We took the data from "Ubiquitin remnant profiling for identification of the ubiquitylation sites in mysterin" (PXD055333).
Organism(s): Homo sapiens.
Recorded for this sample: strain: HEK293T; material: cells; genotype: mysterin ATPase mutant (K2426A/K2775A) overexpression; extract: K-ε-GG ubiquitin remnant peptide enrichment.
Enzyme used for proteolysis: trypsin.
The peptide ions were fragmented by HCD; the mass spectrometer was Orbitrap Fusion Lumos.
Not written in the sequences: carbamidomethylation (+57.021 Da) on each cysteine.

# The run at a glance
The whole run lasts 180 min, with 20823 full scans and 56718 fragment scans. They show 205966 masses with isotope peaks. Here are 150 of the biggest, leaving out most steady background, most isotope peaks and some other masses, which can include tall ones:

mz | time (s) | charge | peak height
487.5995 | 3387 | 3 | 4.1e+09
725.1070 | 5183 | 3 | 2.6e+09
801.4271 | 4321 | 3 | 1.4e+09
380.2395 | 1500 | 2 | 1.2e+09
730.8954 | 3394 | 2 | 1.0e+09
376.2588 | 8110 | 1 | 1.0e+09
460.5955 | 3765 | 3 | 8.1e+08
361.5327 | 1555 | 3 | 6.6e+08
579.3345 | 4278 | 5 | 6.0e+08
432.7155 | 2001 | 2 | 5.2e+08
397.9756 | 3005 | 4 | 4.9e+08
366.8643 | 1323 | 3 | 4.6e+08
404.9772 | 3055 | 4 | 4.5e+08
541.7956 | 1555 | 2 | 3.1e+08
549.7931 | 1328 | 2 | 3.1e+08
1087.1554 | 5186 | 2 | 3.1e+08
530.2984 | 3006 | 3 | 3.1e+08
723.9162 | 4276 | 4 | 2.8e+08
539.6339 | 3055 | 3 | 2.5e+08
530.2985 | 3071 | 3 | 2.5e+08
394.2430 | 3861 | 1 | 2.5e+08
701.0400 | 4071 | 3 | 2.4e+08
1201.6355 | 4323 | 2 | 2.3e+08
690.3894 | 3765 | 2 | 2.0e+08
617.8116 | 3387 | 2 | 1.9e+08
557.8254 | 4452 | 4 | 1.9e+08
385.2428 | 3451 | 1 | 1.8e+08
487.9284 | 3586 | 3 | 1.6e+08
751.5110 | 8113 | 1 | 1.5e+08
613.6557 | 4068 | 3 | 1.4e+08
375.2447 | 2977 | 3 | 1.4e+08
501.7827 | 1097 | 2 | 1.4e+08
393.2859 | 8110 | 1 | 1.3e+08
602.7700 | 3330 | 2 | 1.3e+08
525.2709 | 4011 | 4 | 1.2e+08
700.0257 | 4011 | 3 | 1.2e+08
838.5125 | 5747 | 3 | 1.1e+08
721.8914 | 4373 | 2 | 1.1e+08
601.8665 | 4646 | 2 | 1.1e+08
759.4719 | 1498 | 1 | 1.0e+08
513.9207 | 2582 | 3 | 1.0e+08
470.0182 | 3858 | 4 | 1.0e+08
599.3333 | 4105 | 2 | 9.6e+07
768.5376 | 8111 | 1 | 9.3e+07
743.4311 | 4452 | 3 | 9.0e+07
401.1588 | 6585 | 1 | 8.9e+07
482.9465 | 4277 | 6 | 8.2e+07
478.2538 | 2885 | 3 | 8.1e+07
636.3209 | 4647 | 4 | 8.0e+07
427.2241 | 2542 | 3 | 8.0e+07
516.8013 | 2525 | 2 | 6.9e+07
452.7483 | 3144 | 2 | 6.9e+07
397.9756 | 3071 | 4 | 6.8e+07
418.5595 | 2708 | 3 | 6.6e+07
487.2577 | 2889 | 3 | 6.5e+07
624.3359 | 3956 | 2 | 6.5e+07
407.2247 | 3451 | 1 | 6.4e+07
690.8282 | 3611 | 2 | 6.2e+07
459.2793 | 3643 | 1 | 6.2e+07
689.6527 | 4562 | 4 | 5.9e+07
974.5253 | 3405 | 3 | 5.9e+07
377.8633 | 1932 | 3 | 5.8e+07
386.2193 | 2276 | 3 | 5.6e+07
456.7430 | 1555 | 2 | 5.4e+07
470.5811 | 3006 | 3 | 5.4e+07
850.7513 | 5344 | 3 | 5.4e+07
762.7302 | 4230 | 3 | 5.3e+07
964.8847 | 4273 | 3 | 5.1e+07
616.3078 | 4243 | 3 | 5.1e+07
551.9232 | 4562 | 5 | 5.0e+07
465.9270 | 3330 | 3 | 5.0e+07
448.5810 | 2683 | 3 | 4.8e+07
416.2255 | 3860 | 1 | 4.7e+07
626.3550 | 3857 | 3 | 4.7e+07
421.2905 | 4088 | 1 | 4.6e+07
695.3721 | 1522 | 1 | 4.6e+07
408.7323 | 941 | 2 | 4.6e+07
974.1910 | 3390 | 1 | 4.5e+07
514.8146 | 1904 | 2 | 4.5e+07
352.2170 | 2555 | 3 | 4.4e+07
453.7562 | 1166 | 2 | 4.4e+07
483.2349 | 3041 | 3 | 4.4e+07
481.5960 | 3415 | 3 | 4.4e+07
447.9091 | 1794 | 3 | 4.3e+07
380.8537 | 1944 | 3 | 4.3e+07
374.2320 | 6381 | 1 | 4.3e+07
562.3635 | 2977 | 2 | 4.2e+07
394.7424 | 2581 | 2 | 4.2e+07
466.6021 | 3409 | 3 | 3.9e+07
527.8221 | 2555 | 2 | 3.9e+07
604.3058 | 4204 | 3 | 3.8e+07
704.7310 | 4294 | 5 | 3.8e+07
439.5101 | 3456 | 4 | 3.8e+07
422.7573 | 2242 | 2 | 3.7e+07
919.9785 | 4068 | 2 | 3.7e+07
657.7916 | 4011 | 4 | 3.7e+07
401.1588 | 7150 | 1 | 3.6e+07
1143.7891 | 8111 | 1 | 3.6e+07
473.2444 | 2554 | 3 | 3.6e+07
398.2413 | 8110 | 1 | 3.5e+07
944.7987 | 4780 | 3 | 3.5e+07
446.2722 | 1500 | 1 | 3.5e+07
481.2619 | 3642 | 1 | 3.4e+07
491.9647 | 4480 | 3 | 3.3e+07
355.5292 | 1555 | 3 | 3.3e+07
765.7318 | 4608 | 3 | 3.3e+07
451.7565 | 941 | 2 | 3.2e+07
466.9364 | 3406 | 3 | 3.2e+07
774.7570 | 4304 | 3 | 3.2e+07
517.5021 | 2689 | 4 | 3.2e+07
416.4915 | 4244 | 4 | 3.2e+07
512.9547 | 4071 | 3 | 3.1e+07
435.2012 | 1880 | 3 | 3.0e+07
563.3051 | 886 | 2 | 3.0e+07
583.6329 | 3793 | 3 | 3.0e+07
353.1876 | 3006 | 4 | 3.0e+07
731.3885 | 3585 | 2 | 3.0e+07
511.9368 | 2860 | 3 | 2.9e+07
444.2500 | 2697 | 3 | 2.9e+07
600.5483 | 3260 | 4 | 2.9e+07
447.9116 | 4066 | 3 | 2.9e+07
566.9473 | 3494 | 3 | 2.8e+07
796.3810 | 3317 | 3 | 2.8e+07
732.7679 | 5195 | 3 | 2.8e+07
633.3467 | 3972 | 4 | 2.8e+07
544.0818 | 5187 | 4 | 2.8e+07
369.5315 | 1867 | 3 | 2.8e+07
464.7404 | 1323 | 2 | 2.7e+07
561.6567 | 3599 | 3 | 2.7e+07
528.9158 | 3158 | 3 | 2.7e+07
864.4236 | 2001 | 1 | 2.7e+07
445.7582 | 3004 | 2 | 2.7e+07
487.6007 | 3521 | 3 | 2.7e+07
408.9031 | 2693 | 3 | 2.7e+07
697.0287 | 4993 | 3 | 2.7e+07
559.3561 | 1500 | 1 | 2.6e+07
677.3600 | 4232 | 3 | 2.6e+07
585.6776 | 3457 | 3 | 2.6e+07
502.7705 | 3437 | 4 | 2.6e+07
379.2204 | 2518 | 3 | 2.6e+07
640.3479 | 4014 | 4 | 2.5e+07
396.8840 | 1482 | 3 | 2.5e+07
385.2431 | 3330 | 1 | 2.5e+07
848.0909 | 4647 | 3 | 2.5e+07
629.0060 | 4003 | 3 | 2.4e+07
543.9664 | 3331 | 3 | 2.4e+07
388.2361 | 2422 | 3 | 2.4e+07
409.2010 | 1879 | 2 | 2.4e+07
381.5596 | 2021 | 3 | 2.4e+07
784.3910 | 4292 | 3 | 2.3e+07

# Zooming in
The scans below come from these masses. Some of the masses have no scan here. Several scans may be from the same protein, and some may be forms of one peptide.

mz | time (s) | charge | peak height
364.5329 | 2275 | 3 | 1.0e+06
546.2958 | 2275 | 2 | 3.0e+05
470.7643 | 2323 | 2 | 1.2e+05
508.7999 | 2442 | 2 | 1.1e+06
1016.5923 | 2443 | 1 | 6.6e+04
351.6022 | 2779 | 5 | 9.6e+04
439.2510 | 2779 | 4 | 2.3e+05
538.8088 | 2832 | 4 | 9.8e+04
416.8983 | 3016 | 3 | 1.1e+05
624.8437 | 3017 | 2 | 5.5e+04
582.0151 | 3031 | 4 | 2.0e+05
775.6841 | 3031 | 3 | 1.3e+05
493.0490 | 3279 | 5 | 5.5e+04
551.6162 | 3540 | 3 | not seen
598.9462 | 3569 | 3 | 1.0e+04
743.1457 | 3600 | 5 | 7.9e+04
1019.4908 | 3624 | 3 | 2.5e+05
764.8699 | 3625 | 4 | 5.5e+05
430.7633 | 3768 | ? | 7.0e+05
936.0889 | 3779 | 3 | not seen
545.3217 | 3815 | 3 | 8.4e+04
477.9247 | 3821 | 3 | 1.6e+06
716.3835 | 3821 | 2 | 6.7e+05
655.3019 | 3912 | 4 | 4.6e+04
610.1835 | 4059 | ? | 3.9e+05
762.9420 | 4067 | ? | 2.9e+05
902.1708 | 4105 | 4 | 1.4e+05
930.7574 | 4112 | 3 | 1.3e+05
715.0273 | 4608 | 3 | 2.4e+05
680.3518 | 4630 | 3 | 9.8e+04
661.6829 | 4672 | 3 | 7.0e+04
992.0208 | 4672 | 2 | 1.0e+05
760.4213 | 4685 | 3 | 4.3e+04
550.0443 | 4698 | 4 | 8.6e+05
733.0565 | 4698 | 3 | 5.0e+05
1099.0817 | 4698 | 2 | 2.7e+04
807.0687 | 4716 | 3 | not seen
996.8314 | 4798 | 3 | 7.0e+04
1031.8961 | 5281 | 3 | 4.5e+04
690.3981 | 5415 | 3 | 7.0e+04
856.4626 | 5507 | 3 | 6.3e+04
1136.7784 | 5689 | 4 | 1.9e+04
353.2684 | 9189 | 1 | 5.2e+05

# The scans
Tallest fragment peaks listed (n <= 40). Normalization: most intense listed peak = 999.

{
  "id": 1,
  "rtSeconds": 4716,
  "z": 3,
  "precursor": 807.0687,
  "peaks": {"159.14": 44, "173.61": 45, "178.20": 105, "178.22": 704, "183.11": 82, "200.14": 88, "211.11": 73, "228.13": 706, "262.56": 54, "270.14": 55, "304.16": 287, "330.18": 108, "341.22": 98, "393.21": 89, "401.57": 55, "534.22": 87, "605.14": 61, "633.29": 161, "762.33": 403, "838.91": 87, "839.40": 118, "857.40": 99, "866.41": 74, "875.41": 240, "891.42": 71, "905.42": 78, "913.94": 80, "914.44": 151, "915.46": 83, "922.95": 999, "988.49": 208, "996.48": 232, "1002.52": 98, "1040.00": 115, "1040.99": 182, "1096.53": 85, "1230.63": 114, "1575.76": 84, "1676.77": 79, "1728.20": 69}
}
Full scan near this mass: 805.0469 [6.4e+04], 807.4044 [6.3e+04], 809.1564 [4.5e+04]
Interpretation: LNISFPATGCQK[+114.0429]LIEVDDER
Posterior probability: 99%
Close rivals: nothing close
Protein: Small ribosomal subunit protein eS6 (RPS6, P62753)
Ion assignments:
304.16 y2 +ER
534.22 y4 +DD
633.29 y5 +V
762.33 y6 +E
875.41 y7 +I
988.49 y8 +L
1230.63 y9 +K[+114.0429]
1575.76 y12 +GCQ
1676.77 y13 +T
838.91 y13++
922.95 y15++ +PA
996.48 y16++ +F
1040.00 y17++ +S
1096.53 y18++ +I
228.13 b2 +LN
341.22 b3 +I
857.40 y7-H2O
913.94 y15-H2O++
914.44 y15-NH3++
211.11 b2-NH3
200.14 a2
270.14 internal PAT

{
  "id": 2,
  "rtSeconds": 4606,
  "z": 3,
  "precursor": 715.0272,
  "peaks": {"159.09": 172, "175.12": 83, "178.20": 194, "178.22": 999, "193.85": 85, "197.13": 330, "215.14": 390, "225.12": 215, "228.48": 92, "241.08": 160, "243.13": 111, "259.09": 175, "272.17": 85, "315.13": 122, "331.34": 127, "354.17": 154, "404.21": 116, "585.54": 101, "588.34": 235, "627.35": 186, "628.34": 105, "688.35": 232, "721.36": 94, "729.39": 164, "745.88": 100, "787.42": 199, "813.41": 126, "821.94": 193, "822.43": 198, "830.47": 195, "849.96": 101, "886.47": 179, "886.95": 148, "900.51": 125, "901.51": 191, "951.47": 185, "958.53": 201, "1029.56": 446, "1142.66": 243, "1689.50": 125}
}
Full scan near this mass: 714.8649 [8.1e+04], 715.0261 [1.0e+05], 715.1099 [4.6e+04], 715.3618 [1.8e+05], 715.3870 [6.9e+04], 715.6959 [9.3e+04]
Interpretation: ELEEWDAQLAQK[+114.0429]ALQEK
Posterior probability: 98%
Close rivals: nothing close
Protein: Ubiquitin carboxyl-terminal hydrolase 25 (USP25, Q9UHP3)
Ion assignments:
404.21 y3 +QEK
588.34 y5 +AL
830.47 y6 +K[+114.0429]
958.53 y7 +Q
1029.56 y8 +A
1142.66 y9 +L
821.94 y13++
886.47 y14++ +E
243.13 b2 +EL
627.35 y10-NH3++
813.41 y13-NH3++
225.12 b2-H2O
354.17 b3-H2O
215.14 a2
241.08 internal EE-H2O
259.09 internal EE
315.13 internal DAQ
159.09 immonium W

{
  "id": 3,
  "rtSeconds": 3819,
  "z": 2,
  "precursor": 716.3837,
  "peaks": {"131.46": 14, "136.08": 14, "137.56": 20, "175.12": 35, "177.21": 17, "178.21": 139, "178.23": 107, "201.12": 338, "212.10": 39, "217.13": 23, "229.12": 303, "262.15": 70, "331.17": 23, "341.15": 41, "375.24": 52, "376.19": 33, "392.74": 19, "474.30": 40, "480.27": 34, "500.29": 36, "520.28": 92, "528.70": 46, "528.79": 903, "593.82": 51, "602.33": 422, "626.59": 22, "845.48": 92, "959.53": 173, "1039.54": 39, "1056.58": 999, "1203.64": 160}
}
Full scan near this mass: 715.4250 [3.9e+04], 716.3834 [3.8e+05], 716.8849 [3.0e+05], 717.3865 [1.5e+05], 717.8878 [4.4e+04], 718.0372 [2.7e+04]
Interpretation: DIFPNEK[+114.0429]VLSR
Posterior probability: 99%
Close rivals: nothing close
Protein: DNA excision repair protein ERCC-6-like (ERCC6L, Q2NKX8)
Ion assignments:
175.12 y1 +R
262.15 y2 +S
375.24 y3 +L
474.30 y4 +V
845.48 y6 +EK[+114.0429]
959.53 y7 +N
480.27 y7++
1056.58 y8 +P
528.79 y8++
1203.64 y9 +F
602.33 y9++
229.12 b2 +DI
376.19 b3 +F
520.28 y8-NH3++
593.82 y9-NH3++
201.12 a2
212.10 internal PN
341.15 internal PNE

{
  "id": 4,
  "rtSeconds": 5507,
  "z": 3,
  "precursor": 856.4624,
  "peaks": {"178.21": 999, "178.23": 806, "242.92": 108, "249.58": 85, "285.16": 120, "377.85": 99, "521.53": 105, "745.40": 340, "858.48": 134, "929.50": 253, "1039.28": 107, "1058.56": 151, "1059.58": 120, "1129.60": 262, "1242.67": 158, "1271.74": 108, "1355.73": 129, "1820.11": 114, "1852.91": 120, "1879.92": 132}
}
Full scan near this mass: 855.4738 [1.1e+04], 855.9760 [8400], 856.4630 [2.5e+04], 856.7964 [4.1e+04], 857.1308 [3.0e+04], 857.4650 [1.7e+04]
Interpretation: VANLCGINQK[+114.0429]LLAEALNQVTQR
Posterior probability: 90%
Close rivals: nothing close
Protein: Protein kinase C delta type (PRKCD, Q05655)
Ion assignments:
745.40 y6
858.48 y7 +L
1058.56 y9 +EA
1129.60 y10 +A
285.16 b3 +VAN

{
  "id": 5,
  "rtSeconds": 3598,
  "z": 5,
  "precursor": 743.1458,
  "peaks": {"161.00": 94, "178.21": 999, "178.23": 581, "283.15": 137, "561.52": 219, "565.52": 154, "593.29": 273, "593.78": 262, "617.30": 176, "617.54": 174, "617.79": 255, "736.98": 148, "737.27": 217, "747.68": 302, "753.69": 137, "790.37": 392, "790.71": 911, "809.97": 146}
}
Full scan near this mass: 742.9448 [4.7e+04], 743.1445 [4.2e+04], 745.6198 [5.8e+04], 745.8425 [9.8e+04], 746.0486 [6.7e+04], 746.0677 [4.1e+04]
Interpretation: none found

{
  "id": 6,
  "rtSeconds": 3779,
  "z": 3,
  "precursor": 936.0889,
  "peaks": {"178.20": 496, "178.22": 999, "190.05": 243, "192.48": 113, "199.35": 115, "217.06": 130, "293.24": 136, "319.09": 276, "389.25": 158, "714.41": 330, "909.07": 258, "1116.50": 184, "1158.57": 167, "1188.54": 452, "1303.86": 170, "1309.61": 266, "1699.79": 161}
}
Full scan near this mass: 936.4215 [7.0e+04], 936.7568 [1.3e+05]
Interpretation: [+42.0106]-M[+15.9949]ELGSCLEGGREAAEEEGEPEVK[+114.0429]K
Posterior probability: 60%
Close rivals: nothing close
Protein: Tyrosyl-DNA phosphodiesterase 2 (TDP2, O95551), if the peptide is right
Ion assignments:
389.25 y2 +K[+114.0429]K
714.41 y5 +PEV
1158.57 y9
190.05 b1 +[+42.0106]-M[+15.9949]
319.09 b2 +E

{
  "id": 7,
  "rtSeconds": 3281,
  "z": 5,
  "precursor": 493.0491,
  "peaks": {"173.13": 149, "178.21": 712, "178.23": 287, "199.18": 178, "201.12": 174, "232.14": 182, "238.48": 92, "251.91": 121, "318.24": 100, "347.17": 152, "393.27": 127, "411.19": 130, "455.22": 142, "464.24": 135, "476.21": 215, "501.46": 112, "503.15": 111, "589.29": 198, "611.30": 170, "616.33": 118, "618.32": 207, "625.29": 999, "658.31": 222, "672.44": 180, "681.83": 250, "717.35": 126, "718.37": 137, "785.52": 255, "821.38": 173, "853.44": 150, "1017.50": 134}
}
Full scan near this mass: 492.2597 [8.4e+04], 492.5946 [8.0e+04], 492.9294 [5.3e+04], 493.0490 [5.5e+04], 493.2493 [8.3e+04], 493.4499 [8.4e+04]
Interpretation: LGTEK[+114.0429]EVEVIGGADKYHSVCR
Posterior probability: 60%
Close rivals: nothing close
Protein: Thymidine kinase, cytosolic (TK1, P04183), if the peptide is right
Ion assignments:
658.31 y5
411.19 y6++ +Y
625.29 y11++
681.83 y12++ +I
853.44 b7-H2O

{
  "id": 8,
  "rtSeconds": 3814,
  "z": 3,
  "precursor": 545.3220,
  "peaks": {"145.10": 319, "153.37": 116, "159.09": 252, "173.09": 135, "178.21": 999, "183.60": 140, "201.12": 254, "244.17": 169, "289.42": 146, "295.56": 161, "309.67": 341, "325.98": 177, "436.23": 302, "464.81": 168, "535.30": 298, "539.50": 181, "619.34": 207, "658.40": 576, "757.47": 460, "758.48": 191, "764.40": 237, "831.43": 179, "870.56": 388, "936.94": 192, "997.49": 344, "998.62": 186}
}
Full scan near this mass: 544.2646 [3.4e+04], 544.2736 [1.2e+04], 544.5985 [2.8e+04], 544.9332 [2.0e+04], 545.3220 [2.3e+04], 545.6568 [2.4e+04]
Interpretation: HLANVTQLVK[+114.0429]QLR
Posterior probability: 99%
Close rivals: nothing close
Protein: Zinc finger protein RFP (TRIM27, P14373)
Ion assignments:
658.40 y4
757.47 y5 +V
870.56 y6 +L
436.23 b4
535.30 b5 +V
764.40 b7 +TQ
309.67 b6-H2O++

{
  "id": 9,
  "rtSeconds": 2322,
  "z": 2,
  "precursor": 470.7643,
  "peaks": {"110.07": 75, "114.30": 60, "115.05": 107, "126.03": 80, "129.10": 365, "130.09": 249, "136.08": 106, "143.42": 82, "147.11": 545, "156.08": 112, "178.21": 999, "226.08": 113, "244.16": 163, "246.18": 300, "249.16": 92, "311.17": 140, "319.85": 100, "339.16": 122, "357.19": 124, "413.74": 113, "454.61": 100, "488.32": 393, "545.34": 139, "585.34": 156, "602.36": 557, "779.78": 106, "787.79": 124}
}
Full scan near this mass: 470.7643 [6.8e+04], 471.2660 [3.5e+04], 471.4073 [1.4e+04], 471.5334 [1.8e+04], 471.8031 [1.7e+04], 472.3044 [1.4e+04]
Interpretation: [-17.0265]-QNLNK[+114.0429]VK
Posterior probability: 99%
Close rivals: nothing close
Protein: Eukaryotic translation initiation factor 3 subunit M (EIF3M, Q7L2H7)
Ion assignments:
147.11 y1 +K
246.18 y2 +V
488.32 y3 +K[+114.0429]
602.36 y4 +N
226.08 b2 +[-17.0265]-QN
339.16 b3 +L
129.10 y1-H2O
130.09 y1-NH3
585.34 y4-NH3
311.17 a3
357.19 internal NK[+114.0429]

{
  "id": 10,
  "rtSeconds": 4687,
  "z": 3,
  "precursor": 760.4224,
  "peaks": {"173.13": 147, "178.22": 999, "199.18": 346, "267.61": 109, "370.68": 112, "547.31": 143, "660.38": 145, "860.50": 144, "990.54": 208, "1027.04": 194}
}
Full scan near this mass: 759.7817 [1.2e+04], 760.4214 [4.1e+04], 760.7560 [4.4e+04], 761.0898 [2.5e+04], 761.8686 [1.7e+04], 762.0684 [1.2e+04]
Interpretation: LITYLDQTTQK[+114.0429]SLIATVEK
Posterior probability: 60%
Close rivals: nothing close
Protein: Cullin-4B (CUL4B, Q13620), if the peptide is right
Ion assignments:
547.31 y5
660.38 y6 +I
860.50 y8 +SL
1027.04 y17++
199.18 a2

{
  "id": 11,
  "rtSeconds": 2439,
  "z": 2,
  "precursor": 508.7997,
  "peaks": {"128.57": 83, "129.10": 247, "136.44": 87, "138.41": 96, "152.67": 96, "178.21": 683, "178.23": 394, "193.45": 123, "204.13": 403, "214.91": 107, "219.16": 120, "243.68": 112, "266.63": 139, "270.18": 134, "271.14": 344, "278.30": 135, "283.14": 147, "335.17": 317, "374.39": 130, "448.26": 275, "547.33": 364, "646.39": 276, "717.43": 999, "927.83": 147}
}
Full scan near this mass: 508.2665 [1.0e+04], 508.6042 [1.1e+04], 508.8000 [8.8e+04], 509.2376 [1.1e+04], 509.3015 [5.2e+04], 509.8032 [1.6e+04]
Interpretation: GK[+114.0429]AVVLMGK
Posterior probability: 99%
Close rivals: nothing close
Protein: Large ribosomal subunit protein uL10 (RPLP0, P05388)
Ion assignments:
204.13 y2 +GK
335.17 y3 +M
448.26 y4 +L
547.33 y5 +V
646.39 y6 +V
717.43 y7 +A
129.10 y1-H2O
283.14 b2-NH3
270.18 internal AVV

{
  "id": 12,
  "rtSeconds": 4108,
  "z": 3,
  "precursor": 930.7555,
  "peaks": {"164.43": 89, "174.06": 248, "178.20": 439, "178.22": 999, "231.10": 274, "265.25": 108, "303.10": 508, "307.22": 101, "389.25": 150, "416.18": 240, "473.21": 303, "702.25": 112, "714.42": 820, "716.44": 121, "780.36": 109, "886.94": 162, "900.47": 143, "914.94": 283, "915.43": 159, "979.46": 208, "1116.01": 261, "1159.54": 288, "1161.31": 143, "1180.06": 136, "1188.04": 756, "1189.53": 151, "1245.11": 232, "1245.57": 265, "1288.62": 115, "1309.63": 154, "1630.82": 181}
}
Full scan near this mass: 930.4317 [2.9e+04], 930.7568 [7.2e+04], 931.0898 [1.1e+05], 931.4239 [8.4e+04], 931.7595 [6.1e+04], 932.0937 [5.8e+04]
Interpretation: [+42.0106]-MELGSCLEGGREAAEEEGEPEVK[+114.0429]K
Posterior probability: 90%
Close rivals: nothing close
Protein: Tyrosyl-DNA phosphodiesterase 2 (TDP2, O95551)
Ion assignments:
389.25 y2 +K[+114.0429]K
714.42 y5 +PEV
900.47 y7 +GE
914.94 y16++
979.46 y17++ +E
1116.01 y19++ +CL
1159.54 y20++ +S
1188.04 y21++ +G
174.06 b1 +[+42.0106]-M
303.10 b2 +E
416.18 b3 +L
473.21 b4 +G
702.25 b6-H2O

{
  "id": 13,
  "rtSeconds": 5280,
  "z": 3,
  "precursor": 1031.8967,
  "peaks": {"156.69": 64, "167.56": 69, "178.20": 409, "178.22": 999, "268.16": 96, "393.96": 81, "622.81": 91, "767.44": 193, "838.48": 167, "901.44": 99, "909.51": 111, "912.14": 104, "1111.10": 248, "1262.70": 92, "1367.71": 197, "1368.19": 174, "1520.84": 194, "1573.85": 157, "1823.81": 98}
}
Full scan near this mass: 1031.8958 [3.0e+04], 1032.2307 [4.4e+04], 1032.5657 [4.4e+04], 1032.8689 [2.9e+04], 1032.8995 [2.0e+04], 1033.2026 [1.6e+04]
Interpretation: VK[+114.0429]AFLADPSAFVAAAPVAAATTAAPAAAAAPAK
Posterior probability: 60%
Close rivals: nothing close
Protein: Large ribosomal subunit protein uL10 (RPLP0, P05388), if the peptide is right
Ion assignments:
767.44 y9
838.48 y10 +A
909.51 y11 +A
1520.84 y18
1573.85 b15
1367.71 y31-H2O++
622.81 b11-NH3++
268.16 internal APV

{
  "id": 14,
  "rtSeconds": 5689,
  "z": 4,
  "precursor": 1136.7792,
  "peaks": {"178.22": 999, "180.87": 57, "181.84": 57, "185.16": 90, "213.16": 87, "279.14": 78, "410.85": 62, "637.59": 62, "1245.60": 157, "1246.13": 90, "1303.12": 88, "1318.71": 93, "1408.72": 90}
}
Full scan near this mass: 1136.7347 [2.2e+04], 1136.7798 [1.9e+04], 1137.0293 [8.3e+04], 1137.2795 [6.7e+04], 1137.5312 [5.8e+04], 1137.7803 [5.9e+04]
Interpretation: IVSDGEDEDDSFKDTSSINPFNTSLFQFSSVK[+114.0429]QFDASTPK
Posterior probability: 35%
Close rivals: IVSDGEDEDDSFK[+114.0429]DTSSINPFNTSLFQFSSVKQFDASTPK 25%
Protein: DNA excision repair protein ERCC-6-like (ERCC6L, Q2NKX8), if the peptide is right
Ion assignments (first sequence):
1408.72 y12
1245.60 y21++
213.16 b2 +IV
185.16 a2

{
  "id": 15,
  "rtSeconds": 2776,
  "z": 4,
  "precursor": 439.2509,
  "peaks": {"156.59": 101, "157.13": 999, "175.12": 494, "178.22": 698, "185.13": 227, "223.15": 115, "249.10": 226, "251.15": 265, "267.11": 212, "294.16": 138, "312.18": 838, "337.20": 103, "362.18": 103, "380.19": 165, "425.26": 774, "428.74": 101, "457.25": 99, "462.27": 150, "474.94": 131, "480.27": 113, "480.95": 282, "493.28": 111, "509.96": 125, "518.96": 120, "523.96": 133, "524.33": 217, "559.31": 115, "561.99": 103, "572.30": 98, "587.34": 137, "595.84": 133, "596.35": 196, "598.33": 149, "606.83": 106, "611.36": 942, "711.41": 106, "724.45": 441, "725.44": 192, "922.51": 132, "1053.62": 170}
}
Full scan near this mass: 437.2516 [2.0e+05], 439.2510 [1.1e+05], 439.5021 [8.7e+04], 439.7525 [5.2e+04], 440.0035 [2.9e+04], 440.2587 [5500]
Interpretation: ALEHLHSK[+114.0429]LSVIHR
Posterior probability: 99%
Close rivals: nothing close
Protein: Dual specificity mitogen-activated protein kinase kinase 3 (MAP2K3, P46734) (or a close relative)
Ion assignments:
175.12 y1 +R
312.18 y2 +H
156.59 y2++
425.26 y3 +I
524.33 y4 +V
611.36 y5 +S
724.45 y6 +L
1053.62 y8 +SK[+114.0429]
595.84 y9++ +H
480.95 y11+++ +HL
523.96 y12+++ +E
185.13 b2 +AL
587.34 y9-NH3++
606.83 b10-H2O++
157.13 a2
249.10 internal EH-H2O
251.15 internal HL
267.11 internal EH
362.18 internal LEH-H2O
380.19 internal LEH
493.28 internal LEHL

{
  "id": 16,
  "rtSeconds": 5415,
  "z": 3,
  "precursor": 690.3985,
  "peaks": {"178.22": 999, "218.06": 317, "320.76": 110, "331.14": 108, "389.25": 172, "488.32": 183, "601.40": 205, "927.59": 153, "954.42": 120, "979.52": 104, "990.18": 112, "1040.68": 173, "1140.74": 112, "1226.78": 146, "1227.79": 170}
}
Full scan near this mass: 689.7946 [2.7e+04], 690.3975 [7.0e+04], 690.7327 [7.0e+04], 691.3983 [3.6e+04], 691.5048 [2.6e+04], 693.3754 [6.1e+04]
Interpretation: GCIVDANLSVLNLVIVK[+114.0429]K
Posterior probability: 90%
Close rivals: nothing close
Protein: Small ribosomal subunit protein eS6 (RPS6, P62753)
Ion assignments:
389.25 y2 +K[+114.0429]K
488.32 y3 +V
601.40 y4 +I
927.59 y7 +NLV
1040.68 y8 +L
1226.78 y10 +SV
218.06 b2 +GC
331.14 b3 +I
1227.79 y10 13C

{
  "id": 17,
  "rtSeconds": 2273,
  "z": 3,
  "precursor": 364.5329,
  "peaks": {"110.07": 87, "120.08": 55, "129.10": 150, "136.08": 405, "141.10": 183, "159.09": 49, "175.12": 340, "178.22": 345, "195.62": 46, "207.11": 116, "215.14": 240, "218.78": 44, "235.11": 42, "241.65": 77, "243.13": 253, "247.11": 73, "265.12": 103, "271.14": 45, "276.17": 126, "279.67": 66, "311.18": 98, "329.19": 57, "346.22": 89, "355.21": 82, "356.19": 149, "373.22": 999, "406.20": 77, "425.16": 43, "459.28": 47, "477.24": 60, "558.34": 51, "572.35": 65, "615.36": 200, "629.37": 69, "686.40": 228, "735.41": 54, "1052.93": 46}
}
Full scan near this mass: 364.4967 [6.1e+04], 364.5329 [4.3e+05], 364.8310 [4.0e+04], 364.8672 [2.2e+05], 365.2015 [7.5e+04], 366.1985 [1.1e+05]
Interpretation: IEYAK[+114.0429]PTR
Posterior probability: 99%
Close rivals: nothing close
Protein: Heterogeneous nuclear ribonucleoprotein L (HNRNPL, P14866)
Ion assignments:
175.12 y1 +R
276.17 y2 +T
373.22 y3 +P
615.36 y4 +K[+114.0429]
686.40 y5 +A
243.13 b2 +IE
406.20 b3 +Y
355.21 y3-H2O
356.19 y3-NH3
215.14 a2
207.11 internal YA-CO
235.11 internal YA
477.24 internal YAK[+114.0429]
136.08 immonium Y

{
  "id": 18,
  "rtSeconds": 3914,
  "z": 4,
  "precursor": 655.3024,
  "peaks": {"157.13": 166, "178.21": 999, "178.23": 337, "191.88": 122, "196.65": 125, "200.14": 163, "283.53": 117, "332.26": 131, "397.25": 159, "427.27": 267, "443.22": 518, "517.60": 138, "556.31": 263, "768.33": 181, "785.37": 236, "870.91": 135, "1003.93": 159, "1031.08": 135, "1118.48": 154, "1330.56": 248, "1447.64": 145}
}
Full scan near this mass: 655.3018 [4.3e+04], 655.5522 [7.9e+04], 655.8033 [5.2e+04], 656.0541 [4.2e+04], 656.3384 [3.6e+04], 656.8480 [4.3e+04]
Interpretation: ALK[+114.0429]GQYNFDHPDAFDNDLMHR
Posterior probability: 90%
Close rivals: nothing close
Protein: Uridine-cytidine kinase 1 (UCK1, Q9HA47)
Ion assignments:
443.22 y3 +MHR
556.31 y4 +L
785.37 y6 +ND
1330.56 y11
1003.93 y16++
427.27 b3 +ALK[+114.0429]
157.13 a2

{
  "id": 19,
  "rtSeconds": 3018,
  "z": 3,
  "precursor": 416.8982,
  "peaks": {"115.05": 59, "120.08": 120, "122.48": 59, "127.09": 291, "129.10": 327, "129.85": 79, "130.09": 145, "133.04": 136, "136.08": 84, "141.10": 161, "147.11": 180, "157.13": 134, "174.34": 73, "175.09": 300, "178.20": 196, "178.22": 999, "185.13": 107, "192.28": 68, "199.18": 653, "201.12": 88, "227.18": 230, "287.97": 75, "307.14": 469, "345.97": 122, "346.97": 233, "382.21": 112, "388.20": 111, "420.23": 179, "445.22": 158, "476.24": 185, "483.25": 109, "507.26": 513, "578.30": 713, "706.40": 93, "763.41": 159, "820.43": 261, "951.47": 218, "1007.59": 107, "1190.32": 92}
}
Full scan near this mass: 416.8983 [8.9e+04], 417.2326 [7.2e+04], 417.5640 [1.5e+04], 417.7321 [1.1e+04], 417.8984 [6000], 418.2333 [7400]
Interpretation: ILAMK[+114.0429]ASLCK
Posterior probability: 99%
Close rivals: nothing close
Protein: Mediator of RNA polymerase II transcription subunit 16 (MED16, Q9Y2X0)
Ion assignments:
147.11 y1 +K
307.14 y2 +C
420.23 y3 +L
507.26 y4 +S
578.30 y5 +A
820.43 y6 +K[+114.0429]
951.47 y7 +M
476.24 y7++
227.18 b2 +IL
129.10 y1-H2O
130.09 y1-NH3
199.18 a2
157.13 internal LA-CO
185.13 internal LA
201.12 internal SL
445.22 internal AMK[+114.0429]
133.04 immonium C(cam)

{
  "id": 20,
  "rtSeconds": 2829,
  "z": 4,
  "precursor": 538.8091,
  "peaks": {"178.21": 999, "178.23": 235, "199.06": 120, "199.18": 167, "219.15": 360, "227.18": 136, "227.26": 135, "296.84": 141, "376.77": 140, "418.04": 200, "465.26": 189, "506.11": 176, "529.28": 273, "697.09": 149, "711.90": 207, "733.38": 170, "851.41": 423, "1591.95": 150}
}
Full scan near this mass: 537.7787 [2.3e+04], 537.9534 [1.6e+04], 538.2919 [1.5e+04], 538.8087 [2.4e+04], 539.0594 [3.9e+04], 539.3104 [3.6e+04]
Interpretation: no confident match

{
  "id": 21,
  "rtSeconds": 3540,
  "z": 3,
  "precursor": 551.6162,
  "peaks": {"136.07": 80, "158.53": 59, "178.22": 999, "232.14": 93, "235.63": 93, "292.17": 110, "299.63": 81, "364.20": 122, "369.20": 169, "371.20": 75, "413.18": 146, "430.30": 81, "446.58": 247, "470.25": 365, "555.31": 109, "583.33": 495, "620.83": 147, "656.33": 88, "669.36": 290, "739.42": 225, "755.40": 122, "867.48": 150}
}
Interpretation: [-17.0265]-QGFPMK[+114.0429]QGVLTHGR
Posterior probability: 99%
Close rivals: nothing close
Protein: Small ribosomal subunit protein eS6 (RPS6, P62753)
Ion assignments:
232.14 y2 +GR
369.20 y3 +H
470.25 y4 +T
235.63 y4++
583.33 y5 +L
292.17 y5++
739.42 y7 +GV
867.48 y8 +Q
555.31 y9++ +K[+114.0429]
620.83 y10++ +M
669.36 y11++ +P
446.58 y11+++
413.18 b4
371.20 internal K[+114.0429]Q

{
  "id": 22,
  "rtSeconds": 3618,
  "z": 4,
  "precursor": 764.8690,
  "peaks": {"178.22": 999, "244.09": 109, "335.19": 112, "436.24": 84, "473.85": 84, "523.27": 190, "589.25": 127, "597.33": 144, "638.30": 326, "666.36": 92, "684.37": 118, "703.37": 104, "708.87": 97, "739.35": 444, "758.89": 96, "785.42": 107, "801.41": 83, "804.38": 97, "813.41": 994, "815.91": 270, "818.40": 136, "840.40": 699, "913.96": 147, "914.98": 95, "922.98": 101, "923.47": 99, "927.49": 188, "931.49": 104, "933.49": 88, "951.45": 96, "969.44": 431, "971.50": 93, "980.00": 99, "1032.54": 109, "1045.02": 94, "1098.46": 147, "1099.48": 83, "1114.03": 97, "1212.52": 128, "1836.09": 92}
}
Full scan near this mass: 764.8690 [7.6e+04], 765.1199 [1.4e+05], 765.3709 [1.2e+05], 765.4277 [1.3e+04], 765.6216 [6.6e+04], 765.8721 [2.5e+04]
Interpretation: RPETISEPK[+114.0429]TYVDLTNEETTDSTTSK
Posterior probability: 99%
Close rivals: nothing close
Protein: Tyrosyl-DNA phosphodiesterase 2 (TDP2, O95551)
Ion assignments:
335.19 y3 +TSK
436.24 y4 +T
523.27 y5 +S
638.30 y6 +D
739.35 y7 +T
840.40 y8 +T
969.44 y9 +E
1212.52 y11 +NE
597.33 b5
684.37 b6 +S
813.41 b7 +E
708.87 b11++
815.91 b13++ +VD
922.98 b15++ +LT
980.00 b16++ +N
1114.03 y19-NH3++
666.36 b6-H2O
913.96 b15-H2O++
785.42 a7
244.09 internal NE
818.40 internal PK[+114.0429]TYVD

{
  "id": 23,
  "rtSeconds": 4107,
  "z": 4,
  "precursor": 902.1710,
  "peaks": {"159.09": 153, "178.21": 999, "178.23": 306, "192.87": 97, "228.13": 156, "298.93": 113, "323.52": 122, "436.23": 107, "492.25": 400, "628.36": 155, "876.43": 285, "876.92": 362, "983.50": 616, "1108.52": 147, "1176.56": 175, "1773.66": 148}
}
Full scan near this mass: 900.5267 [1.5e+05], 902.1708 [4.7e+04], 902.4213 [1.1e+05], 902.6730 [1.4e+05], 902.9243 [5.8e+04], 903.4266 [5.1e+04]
Interpretation: LNVFKNDQDTWDYTNPNLSGQGDPGSNPNK[+114.0429]R
Posterior probability: 60%
Close rivals: nothing close
Protein: Heterogeneous nuclear ribonucleoprotein L (HNRNPL, P14866), if the peptide is right
Ion assignments:
628.36 y4
983.50 y8
492.25 y8++
876.43 y16++
228.13 b2 +LN
159.09 immonium W
876.92 y16++ 13C

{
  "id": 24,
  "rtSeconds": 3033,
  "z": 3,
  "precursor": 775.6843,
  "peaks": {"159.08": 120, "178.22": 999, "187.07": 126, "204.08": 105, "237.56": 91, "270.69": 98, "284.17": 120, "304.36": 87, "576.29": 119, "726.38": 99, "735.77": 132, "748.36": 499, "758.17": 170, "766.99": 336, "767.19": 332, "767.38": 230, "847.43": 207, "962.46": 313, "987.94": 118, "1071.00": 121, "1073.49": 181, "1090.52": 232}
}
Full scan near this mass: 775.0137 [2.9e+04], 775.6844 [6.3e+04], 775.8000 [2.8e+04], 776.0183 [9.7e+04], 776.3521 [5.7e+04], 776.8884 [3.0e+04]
Interpretation: DAFK[+114.0429]SNDSQQQDVSEFTHK
Posterior probability: 90%
Close rivals: nothing close
Protein: Ubiquitin carboxyl-terminal hydrolase 25 (USP25, Q9UHP3)
Ion assignments:
284.17 y2 +HK
748.36 y6
847.43 y7 +V
962.46 y8 +D
1090.52 y9 +Q
187.07 b2 +DA
576.29 b4 +FK[+114.0429]
1073.49 y9-NH3
987.94 y16-NH3++
159.08 a2

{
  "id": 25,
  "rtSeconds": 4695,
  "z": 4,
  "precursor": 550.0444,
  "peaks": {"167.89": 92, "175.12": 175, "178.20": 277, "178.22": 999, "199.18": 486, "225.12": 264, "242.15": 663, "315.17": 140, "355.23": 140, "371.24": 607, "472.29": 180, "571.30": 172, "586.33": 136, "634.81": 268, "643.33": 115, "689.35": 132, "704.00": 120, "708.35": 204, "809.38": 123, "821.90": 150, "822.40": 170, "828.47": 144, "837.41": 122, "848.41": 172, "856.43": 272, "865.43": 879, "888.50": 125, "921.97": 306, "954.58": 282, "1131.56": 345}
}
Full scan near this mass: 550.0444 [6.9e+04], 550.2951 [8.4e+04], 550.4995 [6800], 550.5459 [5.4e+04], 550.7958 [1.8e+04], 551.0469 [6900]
Interpretation: LQLLSNLFHGMDK[+114.0429]NTPVR
Posterior probability: 99%
Close rivals: nothing close
Protein: Eukaryotic translation initiation factor 3 subunit M (EIF3M, Q7L2H7)
Ion assignments:
175.12 y1 +R
371.24 y3 +PV
472.29 y4 +T
586.33 y5 +N
828.47 y6 +K[+114.0429]
315.17 y7+++ +D
1131.56 y9 +GM
634.81 y10++ +H
708.35 y11++ +F
821.90 y13++ +NL
865.43 y14++ +S
921.97 y15++ +L
242.15 b2 +LQ
355.23 b3 +L
856.43 y14-H2O++
225.12 b2-NH3
822.40 y13++ 13C

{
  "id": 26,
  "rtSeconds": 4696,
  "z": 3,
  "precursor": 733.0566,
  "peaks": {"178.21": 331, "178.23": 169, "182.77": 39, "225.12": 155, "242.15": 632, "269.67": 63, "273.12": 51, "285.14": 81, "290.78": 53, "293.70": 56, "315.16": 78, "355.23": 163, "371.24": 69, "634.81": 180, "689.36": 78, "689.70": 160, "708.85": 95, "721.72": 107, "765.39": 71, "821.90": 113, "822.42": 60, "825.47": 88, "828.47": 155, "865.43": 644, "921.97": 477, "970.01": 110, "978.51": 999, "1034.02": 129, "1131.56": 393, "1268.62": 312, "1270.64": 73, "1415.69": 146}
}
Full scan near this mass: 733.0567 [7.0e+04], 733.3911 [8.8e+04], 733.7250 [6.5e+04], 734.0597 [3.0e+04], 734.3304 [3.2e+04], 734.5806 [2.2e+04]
The same neutral mass as scan 25, at another charge and at about the same time. Recurring here: scan 25's b3, y3, y6, y9, y10++, y13++, y14++ and y15++.
Interpretation: LQLLSNLFHGMDK[+114.0429]NTPVR
Posterior probability: 99%
Close rivals: nothing close
Protein: Eukaryotic translation initiation factor 3 subunit M (EIF3M, Q7L2H7)
Ion assignments:
371.24 y3 +PVR
828.47 y6 +K[+114.0429]NT
1131.56 y9 +GMD
1268.62 y10 +H
634.81 y10++
1415.69 y11 +F
821.90 y13++ +NL
865.43 y14++ +S
921.97 y15++ +L
978.51 y16++ +L
242.15 b2 +LQ
355.23 b3 +L
970.01 y16-NH3++
1034.02 y17-NH3++
225.12 b2-NH3
285.14 internal FH

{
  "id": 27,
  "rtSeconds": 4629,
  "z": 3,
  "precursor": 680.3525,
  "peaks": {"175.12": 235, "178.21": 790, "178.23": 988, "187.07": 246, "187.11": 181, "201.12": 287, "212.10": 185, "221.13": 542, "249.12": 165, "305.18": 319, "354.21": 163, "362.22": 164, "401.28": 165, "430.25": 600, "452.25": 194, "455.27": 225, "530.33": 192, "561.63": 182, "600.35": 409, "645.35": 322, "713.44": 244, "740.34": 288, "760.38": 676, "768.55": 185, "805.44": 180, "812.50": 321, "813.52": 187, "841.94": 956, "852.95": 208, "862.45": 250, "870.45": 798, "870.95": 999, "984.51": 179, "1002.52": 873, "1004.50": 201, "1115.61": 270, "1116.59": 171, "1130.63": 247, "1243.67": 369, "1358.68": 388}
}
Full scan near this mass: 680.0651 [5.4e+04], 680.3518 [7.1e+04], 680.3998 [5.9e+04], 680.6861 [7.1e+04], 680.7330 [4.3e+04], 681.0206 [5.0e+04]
Interpretation: ADIGPNLDQLK[+114.0429]DDEILR
Posterior probability: 99%
Close rivals: nothing close
Protein: DNA excision repair protein ERCC-6-like (ERCC6L, Q2NKX8)
Ion assignments:
175.12 y1 +R
401.28 y3 +IL
530.33 y4 +E
645.35 y5 +D
760.38 y6 +D
1002.52 y7 +K[+114.0429]
1115.61 y8 +L
1243.67 y9 +Q
1358.68 y10 +D
841.94 y13++ +PNL
870.45 y14++ +G
984.51 y16++ +DI
187.07 b2 +AD
870.95 y14++ 13C

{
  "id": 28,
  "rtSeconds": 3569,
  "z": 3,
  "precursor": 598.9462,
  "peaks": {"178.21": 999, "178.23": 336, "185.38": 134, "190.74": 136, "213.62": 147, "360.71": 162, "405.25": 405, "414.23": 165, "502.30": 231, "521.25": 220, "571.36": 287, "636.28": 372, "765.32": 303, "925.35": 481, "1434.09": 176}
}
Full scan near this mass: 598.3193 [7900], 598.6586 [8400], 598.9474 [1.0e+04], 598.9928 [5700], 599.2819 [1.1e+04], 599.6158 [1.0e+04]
Interpretation: AK[+114.0429]WTIGVCEDSVCR
Posterior probability: 90%
Close rivals: nothing close
Protein: Zinc finger protein RFP (TRIM27, P14373)
Ion assignments:
521.25 y4
636.28 y5 +D
765.32 y6 +E
925.35 y7 +C

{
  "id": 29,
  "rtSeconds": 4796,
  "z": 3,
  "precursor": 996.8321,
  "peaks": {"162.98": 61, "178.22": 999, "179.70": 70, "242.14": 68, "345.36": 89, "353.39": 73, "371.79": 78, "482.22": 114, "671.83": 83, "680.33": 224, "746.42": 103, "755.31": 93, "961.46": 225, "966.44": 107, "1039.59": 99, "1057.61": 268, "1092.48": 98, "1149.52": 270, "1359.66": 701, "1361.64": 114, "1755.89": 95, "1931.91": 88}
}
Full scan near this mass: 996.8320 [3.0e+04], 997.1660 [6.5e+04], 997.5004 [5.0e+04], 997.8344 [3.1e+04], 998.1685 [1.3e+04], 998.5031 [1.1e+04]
Interpretation: IYK[+114.0429]VGAPTIPDSCLPLGMSQEDNQLK
Posterior probability: 60%
Close rivals: nothing close
Protein: Polyribonucleotide 5'-hydroxyl-kinase Clp1 (CLP1, Q92989), if the peptide is right
Ion assignments:
961.46 y8
1092.48 y9 +M
1149.52 y10 +G
1359.66 y12 +PL
680.33 y12++
1931.91 y17
966.44 y17++
746.42 b6
1057.61 b9 +PTI
671.83 y12-NH3++
1039.59 b9-H2O

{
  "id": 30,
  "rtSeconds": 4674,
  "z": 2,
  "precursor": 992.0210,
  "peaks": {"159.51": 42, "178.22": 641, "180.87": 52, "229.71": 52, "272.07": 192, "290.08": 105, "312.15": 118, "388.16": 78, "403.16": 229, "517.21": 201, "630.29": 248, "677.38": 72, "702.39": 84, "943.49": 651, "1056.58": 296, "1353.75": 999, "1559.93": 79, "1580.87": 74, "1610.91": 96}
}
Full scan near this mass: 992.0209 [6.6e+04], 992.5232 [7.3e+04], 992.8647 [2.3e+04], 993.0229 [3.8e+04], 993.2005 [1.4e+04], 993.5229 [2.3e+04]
Interpretation: [+42.0106]-SCINLPTVLPGSPSK[+114.0429]TR
Posterior probability: 90%
Close rivals: nothing close
Protein: Thymidine kinase, cytosolic (TK1, P04183)
Ion assignments:
702.39 y5
943.49 y8 +PGS
1056.58 y9 +L
1353.75 y12 +PTV
677.38 y12++
1580.87 y14 +NL
290.08 b2 +[+42.0106]-SC
403.16 b3 +I
517.21 b4 +N
630.29 b5 +L
272.07 b2-H2O
388.16 internal CIN

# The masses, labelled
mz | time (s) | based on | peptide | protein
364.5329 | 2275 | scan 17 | IEYAK[+114.0429]PTR | HNRNPL
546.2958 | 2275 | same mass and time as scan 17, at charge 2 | IEYAK[+114.0429]PTR | HNRNPL
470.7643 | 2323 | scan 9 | [-17.0265]-QNLNK[+114.0429]VK | EIF3M
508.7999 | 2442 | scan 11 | GK[+114.0429]AVVLMGK | RPLP0
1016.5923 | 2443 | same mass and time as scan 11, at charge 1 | GK[+114.0429]AVVLMGK | RPLP0
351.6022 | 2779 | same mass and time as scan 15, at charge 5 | ALEHLHSK[+114.0429]LSVIHR | MAP2K3 (or a close relative)
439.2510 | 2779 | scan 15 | ALEHLHSK[+114.0429]LSVIHR | MAP2K3 (or a close relative)
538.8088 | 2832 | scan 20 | unlabelled | -
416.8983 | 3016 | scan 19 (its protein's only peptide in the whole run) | ILAMK[+114.0429]ASLCK | MED16 (rests on one peptide)
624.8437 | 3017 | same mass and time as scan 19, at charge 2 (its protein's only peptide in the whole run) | ILAMK[+114.0429]ASLCK | MED16 (rests on one peptide)
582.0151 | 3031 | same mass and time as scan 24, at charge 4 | DAFK[+114.0429]SNDSQQQDVSEFTHK | USP25
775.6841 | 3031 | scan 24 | DAFK[+114.0429]SNDSQQQDVSEFTHK | USP25
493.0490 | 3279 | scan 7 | LGTEK[+114.0429]EVEVIGGADKYHSVCR (uncertain) | TK1, if the peptide is right
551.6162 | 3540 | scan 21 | [-17.0265]-QGFPMK[+114.0429]QGVLTHGR | RPS6
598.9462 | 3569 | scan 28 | AK[+114.0429]WTIGVCEDSVCR | TRIM27
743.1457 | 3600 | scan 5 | unlabelled | -
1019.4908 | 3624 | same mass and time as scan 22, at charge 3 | RPETISEPK[+114.0429]TYVDLTNEETTDSTTSK | TDP2
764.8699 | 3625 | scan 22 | RPETISEPK[+114.0429]TYVDLTNEETTDSTTSK | TDP2
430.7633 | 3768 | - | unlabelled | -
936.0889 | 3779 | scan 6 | [+42.0106]-M[+15.9949]ELGSCLEGGREAAEEEGEPEVK[+114.0429]K (uncertain) | TDP2, if the peptide is right
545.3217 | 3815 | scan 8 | HLANVTQLVK[+114.0429]QLR | TRIM27
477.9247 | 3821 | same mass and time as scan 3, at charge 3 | DIFPNEK[+114.0429]VLSR | ERCC6L
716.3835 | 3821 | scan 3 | DIFPNEK[+114.0429]VLSR | ERCC6L
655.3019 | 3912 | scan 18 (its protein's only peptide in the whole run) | ALK[+114.0429]GQYNFDHPDAFDNDLMHR | UCK1 (rests on one peptide)
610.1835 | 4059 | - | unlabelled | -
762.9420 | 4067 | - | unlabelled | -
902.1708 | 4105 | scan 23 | LNVFKNDQDTWDYTNPNLSGQGDPGSNPNK[+114.0429]R (uncertain) | HNRNPL, if the peptide is right
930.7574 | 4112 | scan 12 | [+42.0106]-MELGSCLEGGREAAEEEGEPEVK[+114.0429]K | TDP2
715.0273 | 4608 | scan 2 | ELEEWDAQLAQK[+114.0429]ALQEK | USP25
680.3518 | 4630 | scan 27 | ADIGPNLDQLK[+114.0429]DDEILR | ERCC6L
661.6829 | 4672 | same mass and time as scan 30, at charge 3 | [+42.0106]-SCINLPTVLPGSPSK[+114.0429]TR | TK1
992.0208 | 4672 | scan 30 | [+42.0106]-SCINLPTVLPGSPSK[+114.0429]TR | TK1
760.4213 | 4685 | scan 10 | LITYLDQTTQK[+114.0429]SLIATVEK (uncertain) | CUL4B, if the peptide is right
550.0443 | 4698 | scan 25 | LQLLSNLFHGMDK[+114.0429]NTPVR | EIF3M
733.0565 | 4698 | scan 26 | LQLLSNLFHGMDK[+114.0429]NTPVR | EIF3M
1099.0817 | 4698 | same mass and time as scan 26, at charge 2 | LQLLSNLFHGMDK[+114.0429]NTPVR | EIF3M
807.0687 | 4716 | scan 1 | LNISFPATGCQK[+114.0429]LIEVDDER | RPS6
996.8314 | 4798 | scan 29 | IYK[+114.0429]VGAPTIPDSCLPLGMSQEDNQLK (uncertain) | CLP1, if the peptide is right
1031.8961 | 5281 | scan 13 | VK[+114.0429]AFLADPSAFVAAAPVAAATTAAPAAAAAPAK (uncertain) | RPLP0, if the peptide is right
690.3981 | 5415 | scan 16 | GCIVDANLSVLNLVIVK[+114.0429]K | RPS6
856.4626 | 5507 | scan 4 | VANLCGINQK[+114.0429]LLAEALNQVTQR | PRKCD
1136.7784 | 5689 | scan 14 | IVSDGEDEDDSFKDTSSINPFNTSLFQFSSVK[+114.0429]QFDASTPK (only a guess) | ERCC6L, if the peptide is right
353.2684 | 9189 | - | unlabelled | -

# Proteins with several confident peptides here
- Scans 1, 16 and 21: 3 peptides of Small ribosomal subunit protein eS6 (RPS6, P62753). These scans cover residues 3-22, 59-72 and 99-116 of its 249 residues.
- Scans 2 and 24: 2 peptides of Ubiquitin carboxyl-terminal hydrolase 25 (USP25, Q9UHP3). These scans cover residues 251-269 and 699-715 of its 1055 residues.
- Scans 3 and 27: 2 peptides of DNA excision repair protein ERCC-6-like (ERCC6L, Q2NKX8). These scans cover residues 49-59 and 875-891 of its 1250 residues. Scan 14 may belong here too.
- Scans 8 and 28: 2 peptides of Zinc finger protein RFP (TRIM27, P14373). These scans cover residues 70-82 and 381-394 of its 513 residues.
- Scans 9, 25 and 26: 2 peptides of Eukaryotic translation initiation factor 3 subunit M (EIF3M, Q7L2H7). These scans cover residues 103-120 and 359-365 of its 374 residues.
- Scans 12 and 22: 2 peptides of Tyrosyl-DNA phosphodiesterase 2 (TDP2, O95551). These scans cover residues 1-24 and 74-99 of its 362 residues. Scan 6 may belong here too.